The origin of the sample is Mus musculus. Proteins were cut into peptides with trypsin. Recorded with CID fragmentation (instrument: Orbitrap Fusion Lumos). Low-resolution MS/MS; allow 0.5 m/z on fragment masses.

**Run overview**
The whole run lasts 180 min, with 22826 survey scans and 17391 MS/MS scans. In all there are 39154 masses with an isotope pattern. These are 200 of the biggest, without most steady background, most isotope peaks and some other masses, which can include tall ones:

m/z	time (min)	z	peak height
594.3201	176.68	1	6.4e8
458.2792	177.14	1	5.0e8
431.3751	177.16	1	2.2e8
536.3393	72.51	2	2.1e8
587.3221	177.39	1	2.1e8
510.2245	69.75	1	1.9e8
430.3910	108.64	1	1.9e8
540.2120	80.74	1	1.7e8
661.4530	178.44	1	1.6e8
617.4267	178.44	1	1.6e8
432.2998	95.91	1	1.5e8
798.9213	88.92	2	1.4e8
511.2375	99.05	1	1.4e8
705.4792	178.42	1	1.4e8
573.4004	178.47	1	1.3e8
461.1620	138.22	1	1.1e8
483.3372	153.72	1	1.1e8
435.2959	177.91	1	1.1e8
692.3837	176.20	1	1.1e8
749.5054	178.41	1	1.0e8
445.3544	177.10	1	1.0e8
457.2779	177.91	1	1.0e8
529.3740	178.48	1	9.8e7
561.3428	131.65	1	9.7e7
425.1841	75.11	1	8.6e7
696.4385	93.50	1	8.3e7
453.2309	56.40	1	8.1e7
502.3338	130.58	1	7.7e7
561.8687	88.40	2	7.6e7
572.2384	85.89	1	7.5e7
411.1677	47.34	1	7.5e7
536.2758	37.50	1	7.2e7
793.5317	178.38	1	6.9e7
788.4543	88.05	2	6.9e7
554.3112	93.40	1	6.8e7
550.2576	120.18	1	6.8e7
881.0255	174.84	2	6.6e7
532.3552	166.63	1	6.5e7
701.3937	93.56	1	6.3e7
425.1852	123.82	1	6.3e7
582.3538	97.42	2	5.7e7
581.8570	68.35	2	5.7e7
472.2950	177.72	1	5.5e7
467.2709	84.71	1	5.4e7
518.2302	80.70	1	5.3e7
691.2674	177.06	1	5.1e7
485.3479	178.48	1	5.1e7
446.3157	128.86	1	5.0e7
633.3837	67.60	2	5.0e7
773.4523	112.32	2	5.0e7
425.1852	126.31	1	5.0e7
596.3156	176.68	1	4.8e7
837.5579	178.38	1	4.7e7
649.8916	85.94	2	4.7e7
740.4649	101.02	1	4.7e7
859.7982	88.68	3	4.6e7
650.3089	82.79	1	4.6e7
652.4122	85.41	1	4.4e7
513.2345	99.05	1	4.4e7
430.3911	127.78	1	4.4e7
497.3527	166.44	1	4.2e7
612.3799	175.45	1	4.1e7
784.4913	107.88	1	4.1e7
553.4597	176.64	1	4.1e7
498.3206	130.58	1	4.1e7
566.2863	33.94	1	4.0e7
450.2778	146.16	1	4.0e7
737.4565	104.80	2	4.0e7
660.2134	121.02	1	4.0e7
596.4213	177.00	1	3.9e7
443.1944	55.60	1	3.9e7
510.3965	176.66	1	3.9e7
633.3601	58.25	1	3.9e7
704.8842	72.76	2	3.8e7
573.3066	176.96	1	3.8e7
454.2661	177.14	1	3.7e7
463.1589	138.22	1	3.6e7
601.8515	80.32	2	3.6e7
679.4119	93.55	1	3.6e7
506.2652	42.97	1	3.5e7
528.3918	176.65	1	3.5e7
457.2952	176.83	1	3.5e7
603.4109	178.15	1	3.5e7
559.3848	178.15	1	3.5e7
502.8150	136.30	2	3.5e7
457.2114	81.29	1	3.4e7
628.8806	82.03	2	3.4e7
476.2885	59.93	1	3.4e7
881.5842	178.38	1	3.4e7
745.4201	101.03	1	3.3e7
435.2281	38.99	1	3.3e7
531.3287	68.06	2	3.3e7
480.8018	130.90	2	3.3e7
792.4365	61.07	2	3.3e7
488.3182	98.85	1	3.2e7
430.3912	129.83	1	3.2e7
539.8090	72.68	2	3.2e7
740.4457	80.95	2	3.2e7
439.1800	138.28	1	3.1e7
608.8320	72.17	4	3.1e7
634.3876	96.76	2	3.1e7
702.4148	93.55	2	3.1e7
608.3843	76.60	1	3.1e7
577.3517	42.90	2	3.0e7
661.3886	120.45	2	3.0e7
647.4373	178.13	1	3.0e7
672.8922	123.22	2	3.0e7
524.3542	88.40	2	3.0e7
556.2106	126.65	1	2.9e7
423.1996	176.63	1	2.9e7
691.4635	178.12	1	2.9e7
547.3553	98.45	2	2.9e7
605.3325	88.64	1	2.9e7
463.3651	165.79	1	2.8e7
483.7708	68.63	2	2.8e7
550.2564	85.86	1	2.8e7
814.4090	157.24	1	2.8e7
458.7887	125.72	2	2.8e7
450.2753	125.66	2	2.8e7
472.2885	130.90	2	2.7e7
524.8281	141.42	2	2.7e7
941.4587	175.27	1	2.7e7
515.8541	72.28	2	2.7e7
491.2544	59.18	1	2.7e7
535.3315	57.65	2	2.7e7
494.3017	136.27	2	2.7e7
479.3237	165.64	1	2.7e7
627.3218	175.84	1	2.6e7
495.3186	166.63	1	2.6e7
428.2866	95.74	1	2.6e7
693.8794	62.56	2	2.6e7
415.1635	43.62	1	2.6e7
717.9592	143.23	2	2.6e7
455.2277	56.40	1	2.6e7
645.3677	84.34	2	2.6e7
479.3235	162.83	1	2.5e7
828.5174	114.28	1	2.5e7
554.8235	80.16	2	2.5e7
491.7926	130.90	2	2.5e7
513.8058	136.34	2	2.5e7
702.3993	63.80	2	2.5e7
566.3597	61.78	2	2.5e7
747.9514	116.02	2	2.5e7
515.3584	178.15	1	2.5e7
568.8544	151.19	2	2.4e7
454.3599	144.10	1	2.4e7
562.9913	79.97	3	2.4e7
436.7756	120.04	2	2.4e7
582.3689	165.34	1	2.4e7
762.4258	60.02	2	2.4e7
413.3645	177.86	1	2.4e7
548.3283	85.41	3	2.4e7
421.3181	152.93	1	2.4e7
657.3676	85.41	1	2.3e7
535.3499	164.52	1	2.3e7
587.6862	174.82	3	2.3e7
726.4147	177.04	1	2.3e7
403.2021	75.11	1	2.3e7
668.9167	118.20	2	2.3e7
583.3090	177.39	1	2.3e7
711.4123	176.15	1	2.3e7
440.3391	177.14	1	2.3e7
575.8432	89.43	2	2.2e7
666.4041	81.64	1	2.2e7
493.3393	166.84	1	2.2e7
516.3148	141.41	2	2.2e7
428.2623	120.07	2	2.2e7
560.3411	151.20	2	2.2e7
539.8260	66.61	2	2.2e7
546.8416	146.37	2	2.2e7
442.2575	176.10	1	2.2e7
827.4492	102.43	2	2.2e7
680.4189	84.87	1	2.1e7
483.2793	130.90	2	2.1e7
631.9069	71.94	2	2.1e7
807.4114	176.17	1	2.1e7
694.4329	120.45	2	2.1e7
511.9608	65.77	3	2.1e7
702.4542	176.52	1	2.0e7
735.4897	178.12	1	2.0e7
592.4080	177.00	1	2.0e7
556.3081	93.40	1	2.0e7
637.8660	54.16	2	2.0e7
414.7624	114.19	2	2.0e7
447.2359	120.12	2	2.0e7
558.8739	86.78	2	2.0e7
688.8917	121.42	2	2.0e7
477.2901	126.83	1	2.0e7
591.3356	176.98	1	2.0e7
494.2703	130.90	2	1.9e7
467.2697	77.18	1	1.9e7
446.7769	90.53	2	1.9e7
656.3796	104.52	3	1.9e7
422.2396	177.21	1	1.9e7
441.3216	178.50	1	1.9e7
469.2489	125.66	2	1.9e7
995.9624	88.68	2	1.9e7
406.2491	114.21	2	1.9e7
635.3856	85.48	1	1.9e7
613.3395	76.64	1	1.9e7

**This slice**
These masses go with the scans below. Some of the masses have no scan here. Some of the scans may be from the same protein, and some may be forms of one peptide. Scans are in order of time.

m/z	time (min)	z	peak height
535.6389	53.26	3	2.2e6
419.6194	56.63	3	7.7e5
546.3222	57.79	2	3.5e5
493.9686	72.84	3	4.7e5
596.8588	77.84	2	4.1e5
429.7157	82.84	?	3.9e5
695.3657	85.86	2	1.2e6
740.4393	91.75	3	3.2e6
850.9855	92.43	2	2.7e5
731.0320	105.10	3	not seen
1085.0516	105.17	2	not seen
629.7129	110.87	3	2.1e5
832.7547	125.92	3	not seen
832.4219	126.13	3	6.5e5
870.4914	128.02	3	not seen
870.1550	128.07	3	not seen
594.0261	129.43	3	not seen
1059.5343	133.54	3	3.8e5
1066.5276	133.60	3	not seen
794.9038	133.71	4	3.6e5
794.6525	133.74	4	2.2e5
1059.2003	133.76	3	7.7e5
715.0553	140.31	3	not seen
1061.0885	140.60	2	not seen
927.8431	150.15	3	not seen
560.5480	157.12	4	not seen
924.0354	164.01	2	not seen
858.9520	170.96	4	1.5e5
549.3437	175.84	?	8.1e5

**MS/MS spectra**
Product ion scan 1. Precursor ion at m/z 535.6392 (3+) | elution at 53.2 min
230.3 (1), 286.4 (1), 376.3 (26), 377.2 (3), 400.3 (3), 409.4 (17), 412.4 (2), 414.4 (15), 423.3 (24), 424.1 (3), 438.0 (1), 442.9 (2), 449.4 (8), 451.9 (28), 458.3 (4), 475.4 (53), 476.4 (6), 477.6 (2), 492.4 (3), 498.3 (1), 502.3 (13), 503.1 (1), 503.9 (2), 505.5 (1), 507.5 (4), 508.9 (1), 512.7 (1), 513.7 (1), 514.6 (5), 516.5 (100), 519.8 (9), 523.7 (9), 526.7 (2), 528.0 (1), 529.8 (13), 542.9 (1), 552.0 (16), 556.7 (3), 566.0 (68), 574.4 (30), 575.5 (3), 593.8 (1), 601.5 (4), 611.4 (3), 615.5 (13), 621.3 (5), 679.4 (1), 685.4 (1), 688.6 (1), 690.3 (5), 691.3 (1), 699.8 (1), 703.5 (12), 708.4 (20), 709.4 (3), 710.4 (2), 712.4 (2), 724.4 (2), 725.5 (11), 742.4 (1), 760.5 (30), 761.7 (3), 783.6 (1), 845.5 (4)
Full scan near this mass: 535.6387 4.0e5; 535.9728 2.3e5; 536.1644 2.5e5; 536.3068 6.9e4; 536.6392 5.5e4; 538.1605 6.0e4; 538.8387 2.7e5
Identified fragments:
376.3	y1
377.2	y1 isotope
414.4	b5-H2O^2
423.3	b5^2
442.9	b6-H2O^2
449.4	y6^2
451.9	b6^2
475.4	y2
476.4	y2 isotope
516.5	b7^2
529.8	precursor-H2O^3
566.0	b8^2
574.4	y3
575.5	y3 isotope
615.5	b9^2
621.3	b3
703.5	y4
708.4	b4
709.4	b4 isotope
760.5	y5
761.7	y5 isotope
845.5	b5
Match: (tmt)-VEYSHGEVVK(tmt)
Reliability: firm
Source protein: Complement factor H (Cfh, P06909)

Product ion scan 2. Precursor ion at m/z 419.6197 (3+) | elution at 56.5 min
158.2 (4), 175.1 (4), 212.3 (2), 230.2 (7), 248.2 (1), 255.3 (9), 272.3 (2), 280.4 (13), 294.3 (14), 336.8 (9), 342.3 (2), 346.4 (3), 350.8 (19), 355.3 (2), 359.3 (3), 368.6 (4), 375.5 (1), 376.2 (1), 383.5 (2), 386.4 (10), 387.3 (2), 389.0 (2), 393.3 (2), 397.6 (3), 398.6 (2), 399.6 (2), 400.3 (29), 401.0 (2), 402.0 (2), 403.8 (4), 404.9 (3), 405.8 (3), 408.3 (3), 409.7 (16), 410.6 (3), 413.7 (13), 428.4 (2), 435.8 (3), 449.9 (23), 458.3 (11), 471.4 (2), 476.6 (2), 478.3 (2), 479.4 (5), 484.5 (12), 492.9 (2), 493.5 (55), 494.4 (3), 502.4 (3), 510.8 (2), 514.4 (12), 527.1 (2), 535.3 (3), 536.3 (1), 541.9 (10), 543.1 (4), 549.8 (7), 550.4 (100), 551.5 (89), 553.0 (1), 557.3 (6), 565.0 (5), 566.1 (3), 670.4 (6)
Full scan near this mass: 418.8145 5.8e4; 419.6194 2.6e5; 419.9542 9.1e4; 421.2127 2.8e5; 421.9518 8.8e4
Identified fragments:
175.1	y1
255.3	y2-NH3
272.3	y2
294.3	b1^2
350.8	b2^2
359.3	y3
400.3	b3^2
413.7	precursor-H2O^3
449.9	b4^2
458.3	y4
484.5	b5-H2O^2
493.5	b5^2
541.9	b6^2
557.3	y5
670.4	y6
Match: (tmt)-K(tmt)LVVSPR
Reliability: firm
Source protein: Complement factor H (Cfh, P06909)

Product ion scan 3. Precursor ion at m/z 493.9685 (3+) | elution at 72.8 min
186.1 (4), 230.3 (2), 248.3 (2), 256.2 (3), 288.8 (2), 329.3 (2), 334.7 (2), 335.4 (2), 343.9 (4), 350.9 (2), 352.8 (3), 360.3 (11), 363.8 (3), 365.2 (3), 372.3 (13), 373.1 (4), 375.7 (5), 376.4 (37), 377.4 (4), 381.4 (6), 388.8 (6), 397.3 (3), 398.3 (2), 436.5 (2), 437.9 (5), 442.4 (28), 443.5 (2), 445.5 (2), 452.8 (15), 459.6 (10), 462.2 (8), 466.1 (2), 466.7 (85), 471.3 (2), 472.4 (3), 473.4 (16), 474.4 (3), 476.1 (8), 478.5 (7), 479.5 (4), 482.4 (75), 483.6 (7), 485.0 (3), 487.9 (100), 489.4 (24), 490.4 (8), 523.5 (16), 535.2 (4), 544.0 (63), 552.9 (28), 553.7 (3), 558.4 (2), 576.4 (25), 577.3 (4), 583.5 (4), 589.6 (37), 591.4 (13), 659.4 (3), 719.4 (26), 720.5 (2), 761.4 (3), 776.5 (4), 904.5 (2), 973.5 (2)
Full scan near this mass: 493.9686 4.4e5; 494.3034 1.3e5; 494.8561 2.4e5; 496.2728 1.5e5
Identified fragments:
329.3	b1
352.8	y4^2
360.3	b4^2
372.3	y5-H2O^2
376.4	y1
377.4	y1 isotope
381.4	y5^2
388.8	b5^2
445.5	y6^2
452.8	b6^2
489.4	y2
490.4	y2 isotope
544.0	b8-H2O^2
552.9	b8^2
558.4	y3-H2O
576.4	y3
577.3	y3 isotope
591.4	b3
719.4	b4
720.5	b4 isotope
776.5	b5
904.5	b6
Match: (tmt)-VYVQGQSLK(tmt)
Reliability: firm
Source protein: Complement factor H (Cfh, P06909)

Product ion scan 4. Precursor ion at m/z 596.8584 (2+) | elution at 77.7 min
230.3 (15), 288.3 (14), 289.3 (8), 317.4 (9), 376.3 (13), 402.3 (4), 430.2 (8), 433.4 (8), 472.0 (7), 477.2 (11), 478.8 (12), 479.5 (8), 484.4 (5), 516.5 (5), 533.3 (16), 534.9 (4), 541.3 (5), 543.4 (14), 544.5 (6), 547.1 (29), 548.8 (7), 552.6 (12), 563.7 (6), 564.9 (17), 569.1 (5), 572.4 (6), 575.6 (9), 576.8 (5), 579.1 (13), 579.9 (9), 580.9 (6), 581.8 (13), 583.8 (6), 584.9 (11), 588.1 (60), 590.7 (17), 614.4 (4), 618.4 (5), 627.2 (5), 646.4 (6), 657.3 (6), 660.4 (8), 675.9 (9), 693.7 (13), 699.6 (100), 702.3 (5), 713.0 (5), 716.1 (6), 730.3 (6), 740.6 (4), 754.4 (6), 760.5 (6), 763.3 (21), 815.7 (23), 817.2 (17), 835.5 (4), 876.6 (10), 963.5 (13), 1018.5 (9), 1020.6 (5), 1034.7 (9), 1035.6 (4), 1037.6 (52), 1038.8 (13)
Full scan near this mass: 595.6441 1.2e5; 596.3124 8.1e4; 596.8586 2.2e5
Identified fragments:
317.4	b1
376.3	y1
402.3	a2
430.2	b2
433.4	y2
533.3	b3
547.1	y3
588.1	precursor-H2O^2
618.4	a4
646.4	b4
660.4	y4
760.5	b5
763.3	y5
876.6	y6
Match: [+229.1629]-SICINGK[+229.1629]
Reliability: good
Source protein: Complement factor H (Cfh, P06909)

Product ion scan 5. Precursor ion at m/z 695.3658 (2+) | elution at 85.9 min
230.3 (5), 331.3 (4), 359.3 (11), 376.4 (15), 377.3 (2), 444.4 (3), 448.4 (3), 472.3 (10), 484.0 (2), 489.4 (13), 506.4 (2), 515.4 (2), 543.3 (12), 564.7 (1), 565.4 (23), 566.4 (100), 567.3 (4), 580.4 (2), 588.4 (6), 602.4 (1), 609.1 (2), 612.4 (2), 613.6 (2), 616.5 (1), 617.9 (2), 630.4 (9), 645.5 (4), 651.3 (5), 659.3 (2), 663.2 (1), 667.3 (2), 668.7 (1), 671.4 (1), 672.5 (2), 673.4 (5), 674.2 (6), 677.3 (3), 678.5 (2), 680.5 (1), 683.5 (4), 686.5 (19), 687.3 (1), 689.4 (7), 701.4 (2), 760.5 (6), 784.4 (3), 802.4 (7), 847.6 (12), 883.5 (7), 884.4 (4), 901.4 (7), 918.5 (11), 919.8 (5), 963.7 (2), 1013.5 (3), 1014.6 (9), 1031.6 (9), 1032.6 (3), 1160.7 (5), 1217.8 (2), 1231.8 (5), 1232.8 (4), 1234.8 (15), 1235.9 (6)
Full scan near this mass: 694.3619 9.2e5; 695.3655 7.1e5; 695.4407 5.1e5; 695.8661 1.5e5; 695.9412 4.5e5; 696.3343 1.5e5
Identified fragments:
359.3	y1-NH3
376.4	y1
580.4	y3
667.3	y4
686.5	precursor-H2O^2
1013.5	y7
1014.6	b7
Match: [+229.1629]-FECNSGFK[+229.1629]
Reliability: fair
Source protein: Complement factor H (Cfh, P06909), if the peptide is right

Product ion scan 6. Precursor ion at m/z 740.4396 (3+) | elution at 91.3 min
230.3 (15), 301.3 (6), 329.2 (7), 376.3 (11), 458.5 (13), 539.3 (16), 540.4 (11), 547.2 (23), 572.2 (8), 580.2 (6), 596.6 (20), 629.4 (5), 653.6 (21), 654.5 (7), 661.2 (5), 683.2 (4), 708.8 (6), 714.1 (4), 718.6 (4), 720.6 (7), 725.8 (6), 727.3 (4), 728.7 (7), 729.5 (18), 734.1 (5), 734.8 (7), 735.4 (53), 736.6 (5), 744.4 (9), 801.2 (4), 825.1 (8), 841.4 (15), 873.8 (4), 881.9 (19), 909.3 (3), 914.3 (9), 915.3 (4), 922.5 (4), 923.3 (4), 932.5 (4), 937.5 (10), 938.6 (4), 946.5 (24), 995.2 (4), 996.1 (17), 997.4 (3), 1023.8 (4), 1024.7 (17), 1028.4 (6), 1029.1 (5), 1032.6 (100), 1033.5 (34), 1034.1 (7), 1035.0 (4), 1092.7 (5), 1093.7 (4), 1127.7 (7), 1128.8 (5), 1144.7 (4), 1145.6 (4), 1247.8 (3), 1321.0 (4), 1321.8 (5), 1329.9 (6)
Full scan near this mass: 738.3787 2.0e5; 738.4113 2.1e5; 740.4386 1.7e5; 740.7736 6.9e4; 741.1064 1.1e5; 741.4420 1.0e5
Identified fragments:
301.3	a1
329.2	b1
376.3	y1
539.3	y2
547.2	y5^2
572.2	b3
596.6	y6^2
629.4	b4
653.6	y7^2
727.3	b5-NH3
735.4	y4
736.6	y4 isotope
744.4	b5
841.4	b12^2
881.9	y12^2
914.3	b7
915.3	b7 isotope
922.5	b13^2
937.5	y13-NH3^2 or y13-H2O^2
946.5	y13^2
1028.4	b8
1092.7	y5
Match: (tmt)-VENGDGINVK(tmt)PVYK(tmt)
Reliability: good
Runners-up: (tmt)-VENGDGLNVK(tmt)PVYK(tmt) - speculative
Source protein: Complement factor H (Cfh, P06909)

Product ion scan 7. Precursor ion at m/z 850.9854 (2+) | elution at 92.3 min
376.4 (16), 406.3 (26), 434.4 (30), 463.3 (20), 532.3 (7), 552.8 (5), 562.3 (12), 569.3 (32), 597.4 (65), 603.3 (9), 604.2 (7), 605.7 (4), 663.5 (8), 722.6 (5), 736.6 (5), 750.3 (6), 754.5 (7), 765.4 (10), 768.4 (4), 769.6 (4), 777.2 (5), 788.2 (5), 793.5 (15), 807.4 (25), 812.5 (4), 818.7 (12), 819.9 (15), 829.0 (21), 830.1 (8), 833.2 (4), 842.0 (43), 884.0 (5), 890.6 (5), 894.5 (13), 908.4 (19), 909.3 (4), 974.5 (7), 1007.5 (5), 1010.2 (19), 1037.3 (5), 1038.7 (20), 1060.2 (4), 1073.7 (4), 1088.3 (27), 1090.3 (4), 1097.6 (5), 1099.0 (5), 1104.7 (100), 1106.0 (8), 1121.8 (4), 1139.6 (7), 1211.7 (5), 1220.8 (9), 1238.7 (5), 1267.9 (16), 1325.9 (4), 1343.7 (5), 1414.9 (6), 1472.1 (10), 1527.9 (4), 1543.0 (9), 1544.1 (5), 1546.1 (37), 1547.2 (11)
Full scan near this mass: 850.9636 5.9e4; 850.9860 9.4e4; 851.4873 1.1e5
Identified fragments:
376.4	y1
406.3	a2
434.4	b2
463.3	y2
552.8	y9^2
562.3	y3
569.3	a3
597.4	b3
663.5	y4
750.3	y5
765.4	a5
793.5	b5
807.4	y6
842.0	precursor-H2O^2
890.6	y7-H2O
894.5	b6
908.4	y7
909.3	y7 isotope
1007.5	y8
1038.7	b8
1104.7	y9
1139.6	b9
1220.8	b10-H2O
1238.7	b10
1267.9	y10
1325.9	b11
1414.9	y11
Match: (tmt)-GFYPVTGSTVSK(tmt)
Reliability: firm
Source protein: Complement factor H (Cfh, P06909)

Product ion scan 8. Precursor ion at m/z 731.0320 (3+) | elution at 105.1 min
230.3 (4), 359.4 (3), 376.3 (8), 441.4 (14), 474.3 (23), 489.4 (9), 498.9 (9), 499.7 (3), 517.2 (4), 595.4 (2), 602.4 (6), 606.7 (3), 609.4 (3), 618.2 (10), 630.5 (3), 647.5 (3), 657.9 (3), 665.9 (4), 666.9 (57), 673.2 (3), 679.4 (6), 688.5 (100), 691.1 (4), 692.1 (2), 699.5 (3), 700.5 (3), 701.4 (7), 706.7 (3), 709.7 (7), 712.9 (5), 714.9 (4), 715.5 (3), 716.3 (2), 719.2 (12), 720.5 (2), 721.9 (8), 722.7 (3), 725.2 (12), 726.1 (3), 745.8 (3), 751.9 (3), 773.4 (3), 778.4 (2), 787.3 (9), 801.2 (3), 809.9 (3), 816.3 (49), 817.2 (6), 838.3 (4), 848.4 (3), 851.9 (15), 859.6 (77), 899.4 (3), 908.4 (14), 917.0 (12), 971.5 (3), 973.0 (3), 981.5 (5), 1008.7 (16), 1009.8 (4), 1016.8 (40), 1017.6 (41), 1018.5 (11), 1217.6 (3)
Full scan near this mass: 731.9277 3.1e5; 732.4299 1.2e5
Identified fragments:
376.3	y1
474.3	b2
489.4	y2
609.4	b8^2
666.9	b9^2
688.5	y9^2
701.4	b4
725.2	precursor-H2O^3
778.4	b11-H2O^2
787.3	b11^2
809.9	y11^2
816.3	b5
817.2	b5 isotope
851.9	b12^2
859.6	y5 or y12^2
899.4	b13-H2O^2
917.0	y13^2
1217.6	b8
Match: (tmt)-EDVQDYSEDLQEIK(tmt) and a sodium ion in place of a proton (+21.982 Da), position not fixed by the fragments
Reliability: good
Source protein: Mitochondrial proton/calcium exchanger protein (Letm1, Q9Z2I0)

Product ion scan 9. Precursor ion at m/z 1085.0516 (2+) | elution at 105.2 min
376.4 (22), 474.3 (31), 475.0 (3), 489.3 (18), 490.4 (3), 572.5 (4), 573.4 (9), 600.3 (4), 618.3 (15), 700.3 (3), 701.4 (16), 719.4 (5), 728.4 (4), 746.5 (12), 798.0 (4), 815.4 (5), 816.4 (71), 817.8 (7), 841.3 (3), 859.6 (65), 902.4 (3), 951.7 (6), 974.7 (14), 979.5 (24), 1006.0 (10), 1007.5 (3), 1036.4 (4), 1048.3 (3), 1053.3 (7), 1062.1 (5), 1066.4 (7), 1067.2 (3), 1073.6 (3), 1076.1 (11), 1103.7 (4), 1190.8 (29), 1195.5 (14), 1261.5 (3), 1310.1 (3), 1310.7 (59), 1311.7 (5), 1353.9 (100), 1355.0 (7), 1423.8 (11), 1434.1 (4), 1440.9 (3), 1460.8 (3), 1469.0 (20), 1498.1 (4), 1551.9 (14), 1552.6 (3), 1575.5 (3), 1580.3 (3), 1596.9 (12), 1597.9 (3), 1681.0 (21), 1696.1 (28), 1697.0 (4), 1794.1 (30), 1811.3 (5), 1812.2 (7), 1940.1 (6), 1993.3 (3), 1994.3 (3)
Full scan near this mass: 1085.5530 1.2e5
Compared with scan 8, this peptide measures about 21.99 Da lighter. Recurring here: scan 8's b2, b4, b5, y1 and y2. Moved by the same mass: scan 8's b8 to 1195.5.
Identified fragments:
376.4	y1
474.3	b2
489.3	y2
490.4	y2 isotope
573.4	b3
618.3	y3
701.4	b4
728.4	y4-H2O
746.5	y4
816.4	b5
859.6	y5
951.7	a6
974.7	y6
979.5	b6
1066.4	b7
1067.2	b7 isotope
1076.1	precursor-H2O^2
1103.7	y7
1190.8	y8
1195.5	b8
1310.7	b9
1311.7	b9 isotope
1353.9	y9
1355.0	y9 isotope
1423.8	b10
1469.0	y10
1551.9	b11
1596.9	y11
1597.9	y11 isotope
1681.0	b12
1696.1	y12
1697.0	y12 isotope
1794.1	b13
Match: (tmt)-EDVQDYSEDLQEIK(tmt)
Reliability: firm
Source protein: Mitochondrial proton/calcium exchanger protein (Letm1, Q9Z2I0)

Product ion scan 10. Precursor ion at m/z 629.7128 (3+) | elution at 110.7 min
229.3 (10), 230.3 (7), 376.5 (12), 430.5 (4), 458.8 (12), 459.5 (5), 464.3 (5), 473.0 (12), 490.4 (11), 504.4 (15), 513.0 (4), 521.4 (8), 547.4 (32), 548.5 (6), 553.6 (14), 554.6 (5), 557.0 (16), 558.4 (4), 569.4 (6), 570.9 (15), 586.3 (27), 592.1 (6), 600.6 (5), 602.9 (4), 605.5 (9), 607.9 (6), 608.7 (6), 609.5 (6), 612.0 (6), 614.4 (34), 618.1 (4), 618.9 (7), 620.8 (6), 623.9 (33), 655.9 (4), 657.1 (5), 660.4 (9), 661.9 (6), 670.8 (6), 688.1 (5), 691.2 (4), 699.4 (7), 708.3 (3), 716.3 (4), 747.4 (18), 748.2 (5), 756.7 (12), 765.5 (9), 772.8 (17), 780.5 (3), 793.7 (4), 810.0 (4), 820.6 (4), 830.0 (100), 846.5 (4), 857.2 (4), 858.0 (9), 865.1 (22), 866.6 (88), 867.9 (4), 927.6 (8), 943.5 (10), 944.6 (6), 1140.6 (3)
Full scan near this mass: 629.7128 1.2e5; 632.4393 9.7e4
Identified fragments:
376.5	y1
473.0	b6^2
490.4	y2
521.4	b7^2
547.4	y3
548.5	y3 isotope
558.4	a3
569.4	b3-NH3
570.9	b8^2
586.3	b3
602.9	y9^2
605.5	b9-H2O^2
614.4	b9^2
623.9	precursor-H2O^3
660.4	y4
699.4	b11^2
747.4	y5
756.7	b12^2
780.5	b5-NH3
846.5	y6
927.6	b6-NH3
943.5	y7
1140.6	b8
Match: (tmt)-SLRPNFPVSIGNK(tmt)
Reliability: firm
Source protein: Complement factor H (Cfh, P06909)

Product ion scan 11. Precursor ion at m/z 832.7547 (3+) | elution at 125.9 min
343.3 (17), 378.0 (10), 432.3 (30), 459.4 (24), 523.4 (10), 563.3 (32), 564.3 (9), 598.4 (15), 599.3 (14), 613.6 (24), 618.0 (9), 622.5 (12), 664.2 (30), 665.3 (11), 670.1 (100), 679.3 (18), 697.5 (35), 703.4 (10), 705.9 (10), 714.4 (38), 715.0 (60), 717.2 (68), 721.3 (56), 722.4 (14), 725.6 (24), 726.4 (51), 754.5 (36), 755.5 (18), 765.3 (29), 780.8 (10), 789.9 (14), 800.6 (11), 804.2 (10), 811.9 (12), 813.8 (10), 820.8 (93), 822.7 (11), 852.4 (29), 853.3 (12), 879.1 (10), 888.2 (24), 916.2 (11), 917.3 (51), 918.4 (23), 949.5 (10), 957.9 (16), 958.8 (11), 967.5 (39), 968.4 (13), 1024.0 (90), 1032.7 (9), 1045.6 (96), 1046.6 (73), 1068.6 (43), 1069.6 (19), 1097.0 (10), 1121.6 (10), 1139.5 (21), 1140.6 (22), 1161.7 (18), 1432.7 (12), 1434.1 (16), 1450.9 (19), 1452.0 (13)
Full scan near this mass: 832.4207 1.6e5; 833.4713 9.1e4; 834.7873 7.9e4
Identified fragments:
343.3	b1
432.3	y3
563.3	y4
564.3	y4 isotope
598.4	b4
613.6	b10-H2O^2
622.5	b10^2
664.2	y5
665.3	y5 isotope
670.1	b11-H2O^2
697.5	b5
703.4	y6-H2O
714.4	b12^2
721.3	y6
722.4	y6 isotope
754.5	b6
755.5	b6 isotope
780.8	y14-H2O^2
789.9	y14^2
822.7	b14^2
852.4	y7
853.3	y7 isotope
879.1	b15-H2O^2
888.2	b15^2
949.5	y17^2 or y8-H2O
967.5	y8
968.4	y8 isotope
1032.7	b18^2
1045.6	b8
1046.6	b8 isotope
1068.6	y9
1069.6	y9 isotope
1097.0	b19^2
1139.5	y10
Match: (tmt)-IPSAVGYQPTLATDMGTMQER with an M+1 precursor
Reliability: good
Source protein: ATP synthase F(1) complex catalytic subunit beta, mitochondrial (Atp5f1b, P56480)

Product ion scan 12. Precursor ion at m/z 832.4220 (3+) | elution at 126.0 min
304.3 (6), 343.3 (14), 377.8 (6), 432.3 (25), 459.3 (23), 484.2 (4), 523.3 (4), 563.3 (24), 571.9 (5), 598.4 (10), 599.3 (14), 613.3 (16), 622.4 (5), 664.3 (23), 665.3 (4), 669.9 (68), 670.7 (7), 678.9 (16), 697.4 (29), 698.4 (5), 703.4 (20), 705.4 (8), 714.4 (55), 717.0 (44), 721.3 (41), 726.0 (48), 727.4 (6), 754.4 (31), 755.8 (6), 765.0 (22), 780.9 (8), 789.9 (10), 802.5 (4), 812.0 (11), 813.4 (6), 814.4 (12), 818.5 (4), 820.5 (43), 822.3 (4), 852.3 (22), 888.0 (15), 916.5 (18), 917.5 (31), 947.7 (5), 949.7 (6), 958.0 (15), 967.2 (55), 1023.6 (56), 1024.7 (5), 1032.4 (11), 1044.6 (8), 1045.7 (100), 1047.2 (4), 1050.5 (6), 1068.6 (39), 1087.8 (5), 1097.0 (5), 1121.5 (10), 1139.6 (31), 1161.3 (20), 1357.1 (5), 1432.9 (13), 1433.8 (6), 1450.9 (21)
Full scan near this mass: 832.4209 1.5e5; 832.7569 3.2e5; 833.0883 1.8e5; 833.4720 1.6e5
Identified fragments:
304.3	y2
343.3	b1
432.3	y3
459.3	b7^2
484.2	y8^2
563.3	y4
598.4	b4
613.3	b10-H2O^2
622.4	b10^2
664.3	y5
665.3	y5 isotope
669.9	b11-H2O^2
678.9	b11^2
697.4	b5
698.4	b5 isotope
703.4	y6-H2O
705.4	b12-H2O^2
714.4	b12^2
717.0	y13-H2O^2
721.3	y6
726.0	y13^2
754.4	b6
765.0	b13^2
780.9	y14-H2O^2
789.9	y14^2
813.4	b14-H2O^2
822.3	b14^2
852.3	y7
888.0	b15^2
916.5	b16^2
917.5	b7
949.7	y17^2
958.0	b17-H2O^2
967.2	b17^2 or y8
1023.6	b18-H2O^2
1032.4	b18^2
1045.7	b8
1050.5	y9-H2O
1068.6	y9
1087.8	b19-H2O^2
1121.5	y10-H2O
1139.6	y10
1161.3	b20^2
1450.9	y13
Match: (tmt)-IPSAVGYQPTLATDMGTMQER
Reliability: firm
Source protein: ATP synthase F(1) complex catalytic subunit beta, mitochondrial (Atp5f1b, P56480)

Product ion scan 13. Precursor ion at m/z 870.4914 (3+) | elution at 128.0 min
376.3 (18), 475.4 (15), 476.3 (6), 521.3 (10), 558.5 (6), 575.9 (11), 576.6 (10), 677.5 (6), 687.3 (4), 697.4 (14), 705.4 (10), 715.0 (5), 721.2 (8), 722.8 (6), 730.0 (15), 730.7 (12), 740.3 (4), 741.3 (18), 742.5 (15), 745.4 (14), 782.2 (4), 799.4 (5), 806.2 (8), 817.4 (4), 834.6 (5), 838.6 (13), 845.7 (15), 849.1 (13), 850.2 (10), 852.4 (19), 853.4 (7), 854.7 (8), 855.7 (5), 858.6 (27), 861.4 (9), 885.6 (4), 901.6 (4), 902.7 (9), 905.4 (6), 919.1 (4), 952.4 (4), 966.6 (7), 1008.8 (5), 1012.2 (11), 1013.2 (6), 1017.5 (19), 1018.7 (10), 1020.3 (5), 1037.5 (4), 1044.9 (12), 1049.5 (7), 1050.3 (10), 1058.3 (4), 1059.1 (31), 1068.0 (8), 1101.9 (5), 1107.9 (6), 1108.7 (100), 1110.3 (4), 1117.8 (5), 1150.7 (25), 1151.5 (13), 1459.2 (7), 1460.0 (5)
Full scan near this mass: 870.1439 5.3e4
Identified fragments:
376.3	y1
475.4	y2
476.3	y2 isotope
521.3	b3
558.5	y3-H2O
575.9	b9^2
677.5	y4
697.4	b5-H2O
730.0	y11^2
845.7	b14^2
901.6	y6-H2O
966.6	b16^2
1017.5	b17^2
1018.7	y7
1037.5	b8
1044.9	y17^2
1068.0	b18^2
1150.7	b9
1151.5	b9 isotope
Match: [+229.1629]-TSCPPPPQIPNTQVIETTVK[+229.1629] with an M+1 precursor
Reliability: fair
Runners-up: [+229.1629]-TSCPPPPQIPN[+0.9840]TQVIETTVK[+229.1629] - speculative
Source protein: Complement factor H (Cfh, P06909)

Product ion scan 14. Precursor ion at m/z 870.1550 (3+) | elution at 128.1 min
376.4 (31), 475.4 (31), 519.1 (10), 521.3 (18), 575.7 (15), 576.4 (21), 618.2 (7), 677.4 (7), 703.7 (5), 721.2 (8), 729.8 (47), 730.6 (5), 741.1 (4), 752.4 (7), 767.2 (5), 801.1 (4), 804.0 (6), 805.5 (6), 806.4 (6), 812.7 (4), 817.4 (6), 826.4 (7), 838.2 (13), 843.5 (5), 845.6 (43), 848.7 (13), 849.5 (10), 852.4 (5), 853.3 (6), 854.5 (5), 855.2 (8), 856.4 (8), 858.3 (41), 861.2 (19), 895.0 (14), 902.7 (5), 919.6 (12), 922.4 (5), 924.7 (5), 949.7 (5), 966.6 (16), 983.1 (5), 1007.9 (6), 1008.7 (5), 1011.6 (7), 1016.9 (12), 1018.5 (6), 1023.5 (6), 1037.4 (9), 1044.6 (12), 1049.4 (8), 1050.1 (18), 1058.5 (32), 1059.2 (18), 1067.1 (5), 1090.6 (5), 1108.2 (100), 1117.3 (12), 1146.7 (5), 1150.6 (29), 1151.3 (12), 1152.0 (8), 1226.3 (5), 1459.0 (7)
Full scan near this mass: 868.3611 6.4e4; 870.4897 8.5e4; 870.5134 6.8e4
Identified fragments:
376.4	y1
475.4	y2
521.3	b3
576.4	y3
677.4	y4
721.2	y11-H2O^2
729.8	y11^2
845.6	b14^2
919.6	y6
966.6	b16^2
1016.9	b17^2
1044.6	y17^2
1058.5	b18-H2O^2
1108.2	b19-H2O^2
1117.3	b19^2
1146.7	y8
1150.6	b9
1459.0	y11
Match: [+229.1629]-TSCPPPPQIPNTQVIETTVK[+229.1629]
Reliability: good
Source protein: Complement factor H (Cfh, P06909)

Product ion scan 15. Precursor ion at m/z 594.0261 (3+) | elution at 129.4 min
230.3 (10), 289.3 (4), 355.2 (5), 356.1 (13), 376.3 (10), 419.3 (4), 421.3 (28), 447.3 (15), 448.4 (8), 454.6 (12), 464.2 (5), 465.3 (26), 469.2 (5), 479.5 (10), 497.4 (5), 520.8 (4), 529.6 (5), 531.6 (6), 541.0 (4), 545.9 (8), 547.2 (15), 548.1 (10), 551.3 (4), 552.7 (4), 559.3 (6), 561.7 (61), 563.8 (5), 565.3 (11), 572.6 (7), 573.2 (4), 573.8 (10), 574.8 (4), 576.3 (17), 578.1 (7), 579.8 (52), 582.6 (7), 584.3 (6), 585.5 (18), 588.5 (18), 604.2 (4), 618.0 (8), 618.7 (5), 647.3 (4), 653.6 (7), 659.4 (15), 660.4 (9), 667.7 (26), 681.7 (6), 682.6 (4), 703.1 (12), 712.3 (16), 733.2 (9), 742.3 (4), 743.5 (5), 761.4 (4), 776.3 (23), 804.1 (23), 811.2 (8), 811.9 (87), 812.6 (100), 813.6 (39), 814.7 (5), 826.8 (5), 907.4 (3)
Identified fragments:
289.3	a1
376.3	y1
447.3	y2
454.6	y6^2
561.7	y8^2 or b8^2
618.0	b9^2
659.4	y4 or b4
667.7	b10^2
703.1	b11^2
743.5	b5-NH3
907.4	y6
Match: (tmt)-STLQTLPEIVAK(tmt) + a sodium ion in place of a proton (+21.982 Da) (site open)
Reliability: speculative
Source protein: Mitochondrial proton/calcium exchanger protein (Letm1, Q9Z2I0), if the peptide is right

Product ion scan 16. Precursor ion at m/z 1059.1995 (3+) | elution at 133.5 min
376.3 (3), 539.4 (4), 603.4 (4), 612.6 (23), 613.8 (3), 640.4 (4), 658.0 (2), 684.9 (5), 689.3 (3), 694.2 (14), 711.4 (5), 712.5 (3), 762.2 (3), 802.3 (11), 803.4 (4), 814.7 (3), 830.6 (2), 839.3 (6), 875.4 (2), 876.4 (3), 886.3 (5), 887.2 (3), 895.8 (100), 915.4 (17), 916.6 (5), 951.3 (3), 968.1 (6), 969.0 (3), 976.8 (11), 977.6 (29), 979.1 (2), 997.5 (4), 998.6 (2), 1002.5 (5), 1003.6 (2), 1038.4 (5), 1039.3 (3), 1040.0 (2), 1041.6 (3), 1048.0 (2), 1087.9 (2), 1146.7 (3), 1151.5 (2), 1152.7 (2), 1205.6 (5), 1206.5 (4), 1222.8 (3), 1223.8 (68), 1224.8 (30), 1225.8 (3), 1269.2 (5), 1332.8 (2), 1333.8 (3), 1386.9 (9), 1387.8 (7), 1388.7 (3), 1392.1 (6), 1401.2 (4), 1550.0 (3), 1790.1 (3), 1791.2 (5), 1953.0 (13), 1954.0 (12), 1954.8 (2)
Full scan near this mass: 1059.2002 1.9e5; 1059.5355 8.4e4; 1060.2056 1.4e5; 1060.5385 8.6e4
Identified fragments:
376.3	y1
539.4	y2
612.6	y9^2
640.4	y3
689.3	b4
694.2	y10^2
711.4	y4
712.5	y4 isotope
802.3	b5
803.4	b5 isotope
814.7	y12^2
895.8	b14^2
915.4	b6
916.6	b6 isotope
968.1	b15-H2O^2
976.8	b15^2
997.5	y7
998.6	y7 isotope
1002.5	b7
1003.6	b7 isotope
1041.6	b8-H2O
1087.9	y17^2
1146.7	b9
1205.6	y9-H2O
1223.8	y9
1224.8	y9 isotope
1332.8	b10
1386.9	y10
1387.8	y10 isotope
1953.0	b15
1954.0	b15 isotope
Match: (tmt)-ENSEILSGSWSEQLYPEGTQATYK(tmt)
Reliability: firm
Source protein: Complement factor H (Cfh, P06909)

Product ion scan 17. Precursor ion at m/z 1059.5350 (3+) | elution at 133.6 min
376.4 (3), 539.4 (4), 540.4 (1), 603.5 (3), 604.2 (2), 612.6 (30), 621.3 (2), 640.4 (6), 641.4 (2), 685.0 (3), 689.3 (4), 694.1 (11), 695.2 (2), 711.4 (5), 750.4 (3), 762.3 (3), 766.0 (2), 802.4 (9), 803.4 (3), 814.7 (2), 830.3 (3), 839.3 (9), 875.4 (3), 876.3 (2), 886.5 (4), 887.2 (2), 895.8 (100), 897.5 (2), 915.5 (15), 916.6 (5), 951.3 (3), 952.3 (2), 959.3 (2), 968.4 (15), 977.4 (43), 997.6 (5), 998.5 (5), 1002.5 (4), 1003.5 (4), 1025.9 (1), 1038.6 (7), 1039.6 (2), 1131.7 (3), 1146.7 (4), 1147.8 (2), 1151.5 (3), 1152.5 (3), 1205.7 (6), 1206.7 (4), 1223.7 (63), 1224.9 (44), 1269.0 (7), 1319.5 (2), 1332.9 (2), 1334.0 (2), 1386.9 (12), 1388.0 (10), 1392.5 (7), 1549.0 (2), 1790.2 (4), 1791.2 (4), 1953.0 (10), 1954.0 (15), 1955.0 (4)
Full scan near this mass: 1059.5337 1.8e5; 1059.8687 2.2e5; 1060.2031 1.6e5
Identified fragments:
376.4	y1
539.4	y2
540.4	y2 isotope
612.6	y9^2
640.4	y3
641.4	y3 isotope
689.3	b4
694.1	y10^2
711.4	y4
750.4	y11^2
766.0	b12-H2O^2
802.4	b5
803.4	b5 isotope
814.7	y12^2
839.3	b13^2 or y5
886.5	b14-H2O^2
895.8	b14^2
897.5	b6-H2O
915.5	b6
916.6	b6 isotope
968.4	b15-H2O^2
977.4	b15^2
997.6	y7
1002.5	b7
1146.7	b9
1147.8	b9 isotope
1205.7	y9-H2O
1223.7	y9
1224.9	y9 isotope
1332.9	b10
1334.0	b10 isotope
1386.9	y10
1388.0	y10 isotope
1953.0	b15
Match: (tmt)-ENSEILSGSWSEQLYPEGTQATYK(tmt) with an M+1 precursor
Reliability: fair
Runners-up: (tmt)-ENSEILSGSWSEQ(deam)LYPEGTQATYK(tmt) - speculative
Source protein: Complement factor H (Cfh, P06909)

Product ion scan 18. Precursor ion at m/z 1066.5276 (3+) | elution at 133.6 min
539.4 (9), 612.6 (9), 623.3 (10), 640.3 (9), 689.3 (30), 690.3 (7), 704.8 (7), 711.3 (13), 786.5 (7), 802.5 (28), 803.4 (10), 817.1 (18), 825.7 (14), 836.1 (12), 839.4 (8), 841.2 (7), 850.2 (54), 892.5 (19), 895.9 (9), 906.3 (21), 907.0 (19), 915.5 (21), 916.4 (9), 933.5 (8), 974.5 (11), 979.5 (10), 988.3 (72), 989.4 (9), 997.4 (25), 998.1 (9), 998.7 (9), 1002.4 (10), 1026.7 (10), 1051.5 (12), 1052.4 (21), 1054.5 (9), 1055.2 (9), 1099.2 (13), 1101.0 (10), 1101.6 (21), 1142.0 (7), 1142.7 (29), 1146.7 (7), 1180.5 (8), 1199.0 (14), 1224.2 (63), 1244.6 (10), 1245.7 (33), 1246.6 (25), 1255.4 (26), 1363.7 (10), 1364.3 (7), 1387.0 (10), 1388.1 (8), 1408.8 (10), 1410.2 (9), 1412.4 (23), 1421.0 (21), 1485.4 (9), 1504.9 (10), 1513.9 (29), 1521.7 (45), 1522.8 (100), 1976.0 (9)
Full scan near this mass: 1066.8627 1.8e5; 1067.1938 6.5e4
Against scan 16, the neutral mass is about 21.98 Da heavier. The peaks in common include that scan's b6, b7, b9, b14^2, y2, y3, y4 and y7. Moved by the same mass, divided by the ion's charge: that scan's y9 to 1245.7, y10 to 1408.8, y10^2 to 704.8, y12^2 to 825.7.
Identified fragments:
539.4	y2
623.3	y3-NH3 or y9^2
640.3	y3
689.3	b4
690.3	b4 isotope
704.8	y10^2
711.3	y4
802.5	b5
803.4	b5 isotope
825.7	y12^2
839.4	y5
895.9	b14^2
915.5	b6
916.4	b6 isotope
933.5	y14^2
974.5	a7
979.5	y7-H2O
997.4	y7
1002.4	b7
1026.7	y15^2
1101.0	b17^2
1142.0	y18^2
1146.7	b9
1180.5	b19^2
1199.0	y19^2
1245.7	y9
1246.6	y9 isotope
1255.4	y20^2
1408.8	y10
1521.7	y11
Match: (tmt)-ENSEILSGSWSEQLYPEGTQATYK(tmt) with a sodium ion in place of a proton (+21.982 Da); the site is not settled
Reliability: good
Source protein: Complement factor H (Cfh, P06909)

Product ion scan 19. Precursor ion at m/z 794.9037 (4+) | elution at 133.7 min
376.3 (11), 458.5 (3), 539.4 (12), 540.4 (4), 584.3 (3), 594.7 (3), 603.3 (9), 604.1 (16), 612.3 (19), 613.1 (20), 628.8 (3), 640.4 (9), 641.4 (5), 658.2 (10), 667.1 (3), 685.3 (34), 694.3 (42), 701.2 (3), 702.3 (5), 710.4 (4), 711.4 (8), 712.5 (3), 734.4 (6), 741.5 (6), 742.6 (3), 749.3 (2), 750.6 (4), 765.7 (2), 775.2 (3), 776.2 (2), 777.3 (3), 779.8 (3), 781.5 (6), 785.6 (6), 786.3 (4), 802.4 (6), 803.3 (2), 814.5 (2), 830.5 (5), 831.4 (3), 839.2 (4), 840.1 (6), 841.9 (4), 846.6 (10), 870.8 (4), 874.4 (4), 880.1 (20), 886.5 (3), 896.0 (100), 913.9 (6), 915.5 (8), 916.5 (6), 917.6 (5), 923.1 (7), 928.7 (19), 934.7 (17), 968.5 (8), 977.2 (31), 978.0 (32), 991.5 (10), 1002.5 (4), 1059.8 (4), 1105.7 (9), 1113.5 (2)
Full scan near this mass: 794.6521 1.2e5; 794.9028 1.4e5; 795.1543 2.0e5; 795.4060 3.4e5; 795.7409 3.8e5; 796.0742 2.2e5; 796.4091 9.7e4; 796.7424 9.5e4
Identified fragments:
376.3	y1
539.4	y2
540.4	y2 isotope
612.3	y9^2
640.4	y3
641.4	y3 isotope
694.3	y10^2
711.4	y4
712.5	y4 isotope
802.4	b5
803.3	b5 isotope
814.5	y12^2
915.5	b6
916.5	b6 isotope
977.2	b15^2
1002.5	b7
Match: (tmt)-ENSEILSGSWSEQLYPEGTQATYK(tmt) with an M+1 precursor
Reliability: firm
Source protein: Complement factor H (Cfh, P06909)

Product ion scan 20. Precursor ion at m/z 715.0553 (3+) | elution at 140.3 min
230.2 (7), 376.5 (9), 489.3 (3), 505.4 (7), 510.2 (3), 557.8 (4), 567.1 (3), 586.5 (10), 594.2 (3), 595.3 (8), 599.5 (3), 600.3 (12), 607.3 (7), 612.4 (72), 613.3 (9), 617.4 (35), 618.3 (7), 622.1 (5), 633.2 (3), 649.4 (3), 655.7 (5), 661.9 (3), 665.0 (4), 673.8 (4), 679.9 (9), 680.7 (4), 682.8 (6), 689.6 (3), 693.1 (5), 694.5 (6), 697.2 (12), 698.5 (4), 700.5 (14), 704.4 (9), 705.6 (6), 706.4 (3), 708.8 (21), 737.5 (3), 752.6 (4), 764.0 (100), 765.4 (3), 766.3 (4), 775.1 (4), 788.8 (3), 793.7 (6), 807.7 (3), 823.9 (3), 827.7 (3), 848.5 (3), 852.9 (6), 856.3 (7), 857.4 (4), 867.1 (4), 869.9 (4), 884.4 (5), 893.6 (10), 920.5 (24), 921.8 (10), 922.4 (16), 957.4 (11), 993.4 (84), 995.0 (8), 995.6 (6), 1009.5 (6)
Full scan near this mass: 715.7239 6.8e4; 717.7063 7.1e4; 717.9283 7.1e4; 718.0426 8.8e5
Identified fragments:
376.5	y1
489.3	y2
505.4	y7^2
595.3	b3
600.3	y3-NH3
612.4	y9^2
617.4	y3
618.3	y3 isotope
764.0	b12^2
775.1	y12^2
920.5	b6
921.8	y14^2
922.4	y6
1009.5	y7
Match: (tmt)-AMYLPDTLSPADQLK(tmt) with a sodium ion in place of a proton (+21.982 Da); the site is not settled
Reliability: good
Source protein: Mitochondrial proton/calcium exchanger protein (Letm1, Q9Z2I0)

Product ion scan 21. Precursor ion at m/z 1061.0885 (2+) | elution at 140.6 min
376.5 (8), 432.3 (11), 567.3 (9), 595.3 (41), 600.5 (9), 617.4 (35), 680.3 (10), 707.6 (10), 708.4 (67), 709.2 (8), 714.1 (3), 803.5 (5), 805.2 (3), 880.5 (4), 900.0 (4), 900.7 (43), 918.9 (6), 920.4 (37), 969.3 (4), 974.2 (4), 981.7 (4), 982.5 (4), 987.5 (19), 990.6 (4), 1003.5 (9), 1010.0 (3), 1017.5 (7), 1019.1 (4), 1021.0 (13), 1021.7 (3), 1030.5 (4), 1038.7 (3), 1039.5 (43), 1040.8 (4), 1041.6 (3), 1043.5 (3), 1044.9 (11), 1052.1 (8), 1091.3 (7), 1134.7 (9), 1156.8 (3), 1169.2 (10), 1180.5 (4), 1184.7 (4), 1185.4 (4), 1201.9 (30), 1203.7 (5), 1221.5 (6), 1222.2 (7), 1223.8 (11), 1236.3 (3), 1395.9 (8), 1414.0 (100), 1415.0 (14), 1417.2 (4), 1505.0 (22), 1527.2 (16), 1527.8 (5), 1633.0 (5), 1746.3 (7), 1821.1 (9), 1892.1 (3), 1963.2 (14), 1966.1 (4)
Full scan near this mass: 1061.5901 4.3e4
Compared with scan 20, the neutral mass is about 21.98 Da lighter. Shared peaks include that scan's b3, b6, y1 and y3. Moved by the same mass: scan 20's y6 to 900.7, y7 to 987.5.
Identified fragments:
376.5	y1
432.3	b2
567.3	a3
595.3	b3
600.5	y3-NH3
617.4	y3
707.6	y11^2
708.4	b4
709.2	b4 isotope
803.5	y5
900.7	y6
920.4	b6
987.5	y7
1003.5	b7-H2O
1021.7	b7
1052.1	precursor-H2O^2
1134.7	b8
1184.7	y9-NH3
1201.9	y9
1203.7	b9-H2O
1395.9	y11-H2O
1414.0	y11
1415.0	y11 isotope
1505.0	b12
1527.2	y12
1633.0	b13
1821.1	y14
Match: (tmt)-AMYLPDTLSPADQLK(tmt)
Reliability: firm
Source protein: Mitochondrial proton/calcium exchanger protein (Letm1, Q9Z2I0)

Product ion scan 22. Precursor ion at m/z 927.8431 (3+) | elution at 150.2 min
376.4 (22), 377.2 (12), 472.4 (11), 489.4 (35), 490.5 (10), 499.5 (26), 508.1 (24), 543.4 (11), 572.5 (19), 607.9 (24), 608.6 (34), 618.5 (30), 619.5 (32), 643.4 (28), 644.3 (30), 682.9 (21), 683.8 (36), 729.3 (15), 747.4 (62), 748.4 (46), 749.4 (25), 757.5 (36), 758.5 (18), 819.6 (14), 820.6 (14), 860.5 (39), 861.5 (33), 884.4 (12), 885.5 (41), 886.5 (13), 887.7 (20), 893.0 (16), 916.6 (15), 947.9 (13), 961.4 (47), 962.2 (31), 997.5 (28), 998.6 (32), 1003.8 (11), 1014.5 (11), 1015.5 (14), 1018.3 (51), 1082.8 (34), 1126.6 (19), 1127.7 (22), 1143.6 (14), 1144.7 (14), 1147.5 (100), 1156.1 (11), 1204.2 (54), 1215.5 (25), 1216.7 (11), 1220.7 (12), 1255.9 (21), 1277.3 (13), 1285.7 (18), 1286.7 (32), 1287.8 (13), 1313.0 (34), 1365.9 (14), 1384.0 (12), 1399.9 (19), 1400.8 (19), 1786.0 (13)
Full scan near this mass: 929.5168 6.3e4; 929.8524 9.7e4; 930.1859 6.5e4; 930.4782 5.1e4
Identified fragments:
376.4	y1
472.4	b2
489.4	y2
490.5	y2 isotope
499.5	y6^2
543.4	b3
607.9	b9^2
618.5	y3
643.4	b10^2
644.3	b4
747.4	y4
757.5	b5
758.5	b5 isotope
819.6	b13-H2O^2
860.5	y5
885.5	b6
886.5	b6 isotope
893.0	b14^2
961.4	b15^2
997.5	y6
1014.5	b7
1018.3	b16^2
1082.8	b17^2
1126.6	y7
1143.6	b8
1147.5	b18^2
1156.1	y18^2
1285.7	b10
Match: (tmt)-LEATLQEEAAIQQ(deam)EHLEELK(tmt)
Reliability: tentative
Runners-up: (tmt)-LEATLQ(deam)EEAAIQQEHLEELK(tmt) - speculative; (tmt)-LEATLQEEAAIQQEHLEELK(tmt) with an M+1 precursor - speculative; (tmt)-LEATLQEEAAIQ(deam)QEHLEELK(tmt) - speculative
Source protein: Mitochondrial proton/calcium exchanger protein (Letm1, Q9Z2I0)

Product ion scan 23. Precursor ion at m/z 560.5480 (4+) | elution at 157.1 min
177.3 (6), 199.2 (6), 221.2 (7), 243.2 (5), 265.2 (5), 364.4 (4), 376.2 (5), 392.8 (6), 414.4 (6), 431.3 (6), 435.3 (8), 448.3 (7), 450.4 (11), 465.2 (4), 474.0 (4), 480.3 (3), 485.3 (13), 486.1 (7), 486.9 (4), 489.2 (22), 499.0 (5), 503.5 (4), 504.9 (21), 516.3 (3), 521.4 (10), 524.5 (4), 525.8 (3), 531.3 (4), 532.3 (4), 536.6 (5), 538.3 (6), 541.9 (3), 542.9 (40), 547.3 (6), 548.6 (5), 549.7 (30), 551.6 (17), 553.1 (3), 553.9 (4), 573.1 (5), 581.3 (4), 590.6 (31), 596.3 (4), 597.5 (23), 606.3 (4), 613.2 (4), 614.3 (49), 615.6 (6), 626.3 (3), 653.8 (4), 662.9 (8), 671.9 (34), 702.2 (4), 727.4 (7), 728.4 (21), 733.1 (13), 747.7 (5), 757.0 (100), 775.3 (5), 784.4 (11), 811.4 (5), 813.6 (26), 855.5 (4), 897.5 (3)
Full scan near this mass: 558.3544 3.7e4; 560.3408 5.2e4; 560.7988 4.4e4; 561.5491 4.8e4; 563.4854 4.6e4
Identified fragments:
414.4	b2
450.4	y4
485.3	b3
590.6	y11^2
596.3	b4-H2O
614.3	b4
662.9	y12-H2O^2
671.9	y12^2
727.4	b5
728.4	y13^2
733.1	b12^2
757.0	y14^2
784.4	b6
813.6	y15^2
897.5	b7
Match: (tmt)-AIAELGIYPAVDPLDSTSR with a sodium ion in place of a proton (+21.982 Da) (unlocalised)
Reliability: good
Source protein: ATP synthase F(1) complex catalytic subunit beta, mitochondrial (Atp5f1b, P56480)

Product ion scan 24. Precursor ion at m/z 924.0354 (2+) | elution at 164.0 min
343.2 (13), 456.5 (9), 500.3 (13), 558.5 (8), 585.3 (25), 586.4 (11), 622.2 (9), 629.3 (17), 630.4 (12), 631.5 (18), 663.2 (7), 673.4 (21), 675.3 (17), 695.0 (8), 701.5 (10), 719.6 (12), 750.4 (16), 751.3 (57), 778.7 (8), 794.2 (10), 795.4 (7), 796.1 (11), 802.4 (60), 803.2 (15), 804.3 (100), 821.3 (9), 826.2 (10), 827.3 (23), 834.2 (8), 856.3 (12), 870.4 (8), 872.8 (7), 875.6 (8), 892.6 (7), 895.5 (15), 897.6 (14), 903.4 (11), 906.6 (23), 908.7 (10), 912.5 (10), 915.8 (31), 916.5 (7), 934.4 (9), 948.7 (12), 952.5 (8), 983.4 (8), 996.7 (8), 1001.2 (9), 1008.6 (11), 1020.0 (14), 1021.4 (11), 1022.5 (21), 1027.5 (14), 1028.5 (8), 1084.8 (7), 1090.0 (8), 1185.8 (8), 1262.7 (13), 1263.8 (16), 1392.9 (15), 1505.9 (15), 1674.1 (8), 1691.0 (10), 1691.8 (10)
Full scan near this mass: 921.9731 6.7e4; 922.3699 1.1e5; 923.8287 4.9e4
Identified fragments:
343.2	b1
456.5	b2
585.3	b3
586.4	b3 isotope
663.2	y5
804.3	y7-NH3
821.3	y7
895.5	b6-H2O
916.5	y8-H2O
934.4	y8
1008.6	b7-H2O
1021.4	y9
1262.7	y11
Match: (tmt)-LLELQSIGTNNFLR
Reliability: fair
Source protein: Mitochondrial proton/calcium exchanger protein (Letm1, Q9Z2I0), if the peptide is right

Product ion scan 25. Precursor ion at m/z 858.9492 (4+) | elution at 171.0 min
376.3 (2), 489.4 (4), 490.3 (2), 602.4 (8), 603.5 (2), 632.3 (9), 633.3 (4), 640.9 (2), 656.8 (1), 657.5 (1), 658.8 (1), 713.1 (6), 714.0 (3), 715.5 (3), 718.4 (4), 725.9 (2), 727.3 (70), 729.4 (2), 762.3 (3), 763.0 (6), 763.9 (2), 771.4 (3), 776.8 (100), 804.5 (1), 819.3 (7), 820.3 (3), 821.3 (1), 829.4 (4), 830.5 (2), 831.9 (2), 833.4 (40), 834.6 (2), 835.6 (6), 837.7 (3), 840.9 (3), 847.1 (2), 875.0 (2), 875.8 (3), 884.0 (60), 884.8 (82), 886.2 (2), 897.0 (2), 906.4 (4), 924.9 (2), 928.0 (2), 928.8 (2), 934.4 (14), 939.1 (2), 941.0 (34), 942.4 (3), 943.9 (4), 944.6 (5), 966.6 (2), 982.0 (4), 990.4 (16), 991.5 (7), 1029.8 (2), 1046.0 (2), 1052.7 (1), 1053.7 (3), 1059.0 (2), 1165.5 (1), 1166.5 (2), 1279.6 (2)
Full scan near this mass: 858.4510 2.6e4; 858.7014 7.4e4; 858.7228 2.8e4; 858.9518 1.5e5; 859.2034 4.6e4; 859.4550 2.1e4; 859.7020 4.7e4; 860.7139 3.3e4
Identified fragments:
376.3	y1
489.4	y2
602.4	y3
603.5	y3 isotope
632.3	b3
633.3	b3 isotope
715.5	y4
729.4	b4
829.4	y5
830.5	y5 isotope
835.6	y12^2
884.0	y13^2
934.4	y23^3
941.0	y14^2
966.6	y6
990.4	y15^2
1053.7	y7
Match: [+229.1629]-WSEPPTCLHACVIPENIMESHNIILK[+229.1629]
Reliability: good
Source protein: Complement factor H (Cfh, P06909)

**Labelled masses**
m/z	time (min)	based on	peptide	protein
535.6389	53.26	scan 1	(tmt)-VEYSHGEVVK(tmt)	Cfh
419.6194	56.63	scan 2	(tmt)-K(tmt)LVVSPR	Cfh
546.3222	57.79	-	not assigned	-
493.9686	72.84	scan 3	(tmt)-VYVQGQSLK(tmt)	Cfh
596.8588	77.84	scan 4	[+229.1629]-SICINGK[+229.1629]	Cfh
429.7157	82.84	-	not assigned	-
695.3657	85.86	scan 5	[+229.1629]-FECNSGFK[+229.1629] (uncertain)	Cfh, if the peptide is right
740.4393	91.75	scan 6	(tmt)-VENGDGINVK(tmt)PVYK(tmt)	Cfh
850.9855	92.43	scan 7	(tmt)-GFYPVTGSTVSK(tmt)	Cfh
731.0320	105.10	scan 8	(tmt)-EDVQDYSEDLQEIK(tmt) with a sodium ion in place of a proton (+21.982 Da) (unlocalised)	Letm1
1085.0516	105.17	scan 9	(tmt)-EDVQDYSEDLQEIK(tmt)	Letm1
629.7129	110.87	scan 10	(tmt)-SLRPNFPVSIGNK(tmt)	Cfh
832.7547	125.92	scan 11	(tmt)-IPSAVGYQPTLATDMGTMQER with an M+1 precursor	Atp5f1b
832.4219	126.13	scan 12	(tmt)-IPSAVGYQPTLATDMGTMQER	Atp5f1b
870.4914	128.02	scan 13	[+229.1629]-TSCPPPPQIPNTQVIETTVK[+229.1629] with an M+1 precursor (uncertain)	Cfh
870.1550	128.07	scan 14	[+229.1629]-TSCPPPPQIPNTQVIETTVK[+229.1629]	Cfh
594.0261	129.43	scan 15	(tmt)-STLQTLPEIVAK(tmt) + a sodium ion in place of a proton (+21.982 Da) (site open) (only a guess)	Letm1, if the peptide is right
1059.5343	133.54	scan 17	(tmt)-ENSEILSGSWSEQLYPEGTQATYK(tmt) with an M+1 precursor (uncertain)	Cfh
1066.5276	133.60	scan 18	(tmt)-ENSEILSGSWSEQLYPEGTQATYK(tmt) and a sodium ion in place of a proton (+21.982 Da), position not fixed by the fragments	Cfh
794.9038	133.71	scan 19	(tmt)-ENSEILSGSWSEQLYPEGTQATYK(tmt) with an M+1 precursor	Cfh
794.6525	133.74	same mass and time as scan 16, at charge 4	(tmt)-ENSEILSGSWSEQLYPEGTQATYK(tmt)	Cfh
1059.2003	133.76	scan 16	(tmt)-ENSEILSGSWSEQLYPEGTQATYK(tmt)	Cfh
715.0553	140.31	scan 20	(tmt)-AMYLPDTLSPADQLK(tmt), carrying a sodium ion in place of a proton (+21.982 Da) at an undetermined site	Letm1
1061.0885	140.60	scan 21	(tmt)-AMYLPDTLSPADQLK(tmt)	Letm1
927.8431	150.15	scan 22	(tmt)-LEATLQEEAAIQQ(deam)EHLEELK(tmt) (modification uncertain)	Letm1
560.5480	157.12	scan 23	(tmt)-AIAELGIYPAVDPLDSTSR plus a sodium ion in place of a proton (+21.982 Da), site not determined	Atp5f1b
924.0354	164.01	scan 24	(tmt)-LLELQSIGTNNFLR (uncertain)	Letm1, if the peptide is right
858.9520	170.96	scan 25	[+229.1629]-WSEPPTCLHACVIPENIMESHNIILK[+229.1629]	Cfh
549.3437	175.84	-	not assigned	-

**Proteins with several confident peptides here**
- Scans 1, 2, 3, 4, 6, 7, 10, 13, 14, 16, 17, 18, 19 and 25: 10 peptides of Complement factor H (Cfh, P06909). These scans cover residues 28-51, 215-228, 297-308, 340-352, 405-413, 577-583, 646-655, 789-795, 806-825 and 1162-1187 of its 1234 residues. Scan 5 may belong here too.
- Scans 8, 9, 20, 21 and 22: 3 peptides of Mitochondrial proton/calcium exchanger protein (Letm1, Q9Z2I0). These scans cover residues 419-433, 465-484 and 573-586 of its 738 residues. Scans 15 and 24 may belong here too.
- Scans 11, 12 and 23: 2 peptides of ATP synthase F(1) complex catalytic subunit beta, mitochondrial (Atp5f1b, P56480). These scans cover residues 325-345 and 388-406 of its 529 residues.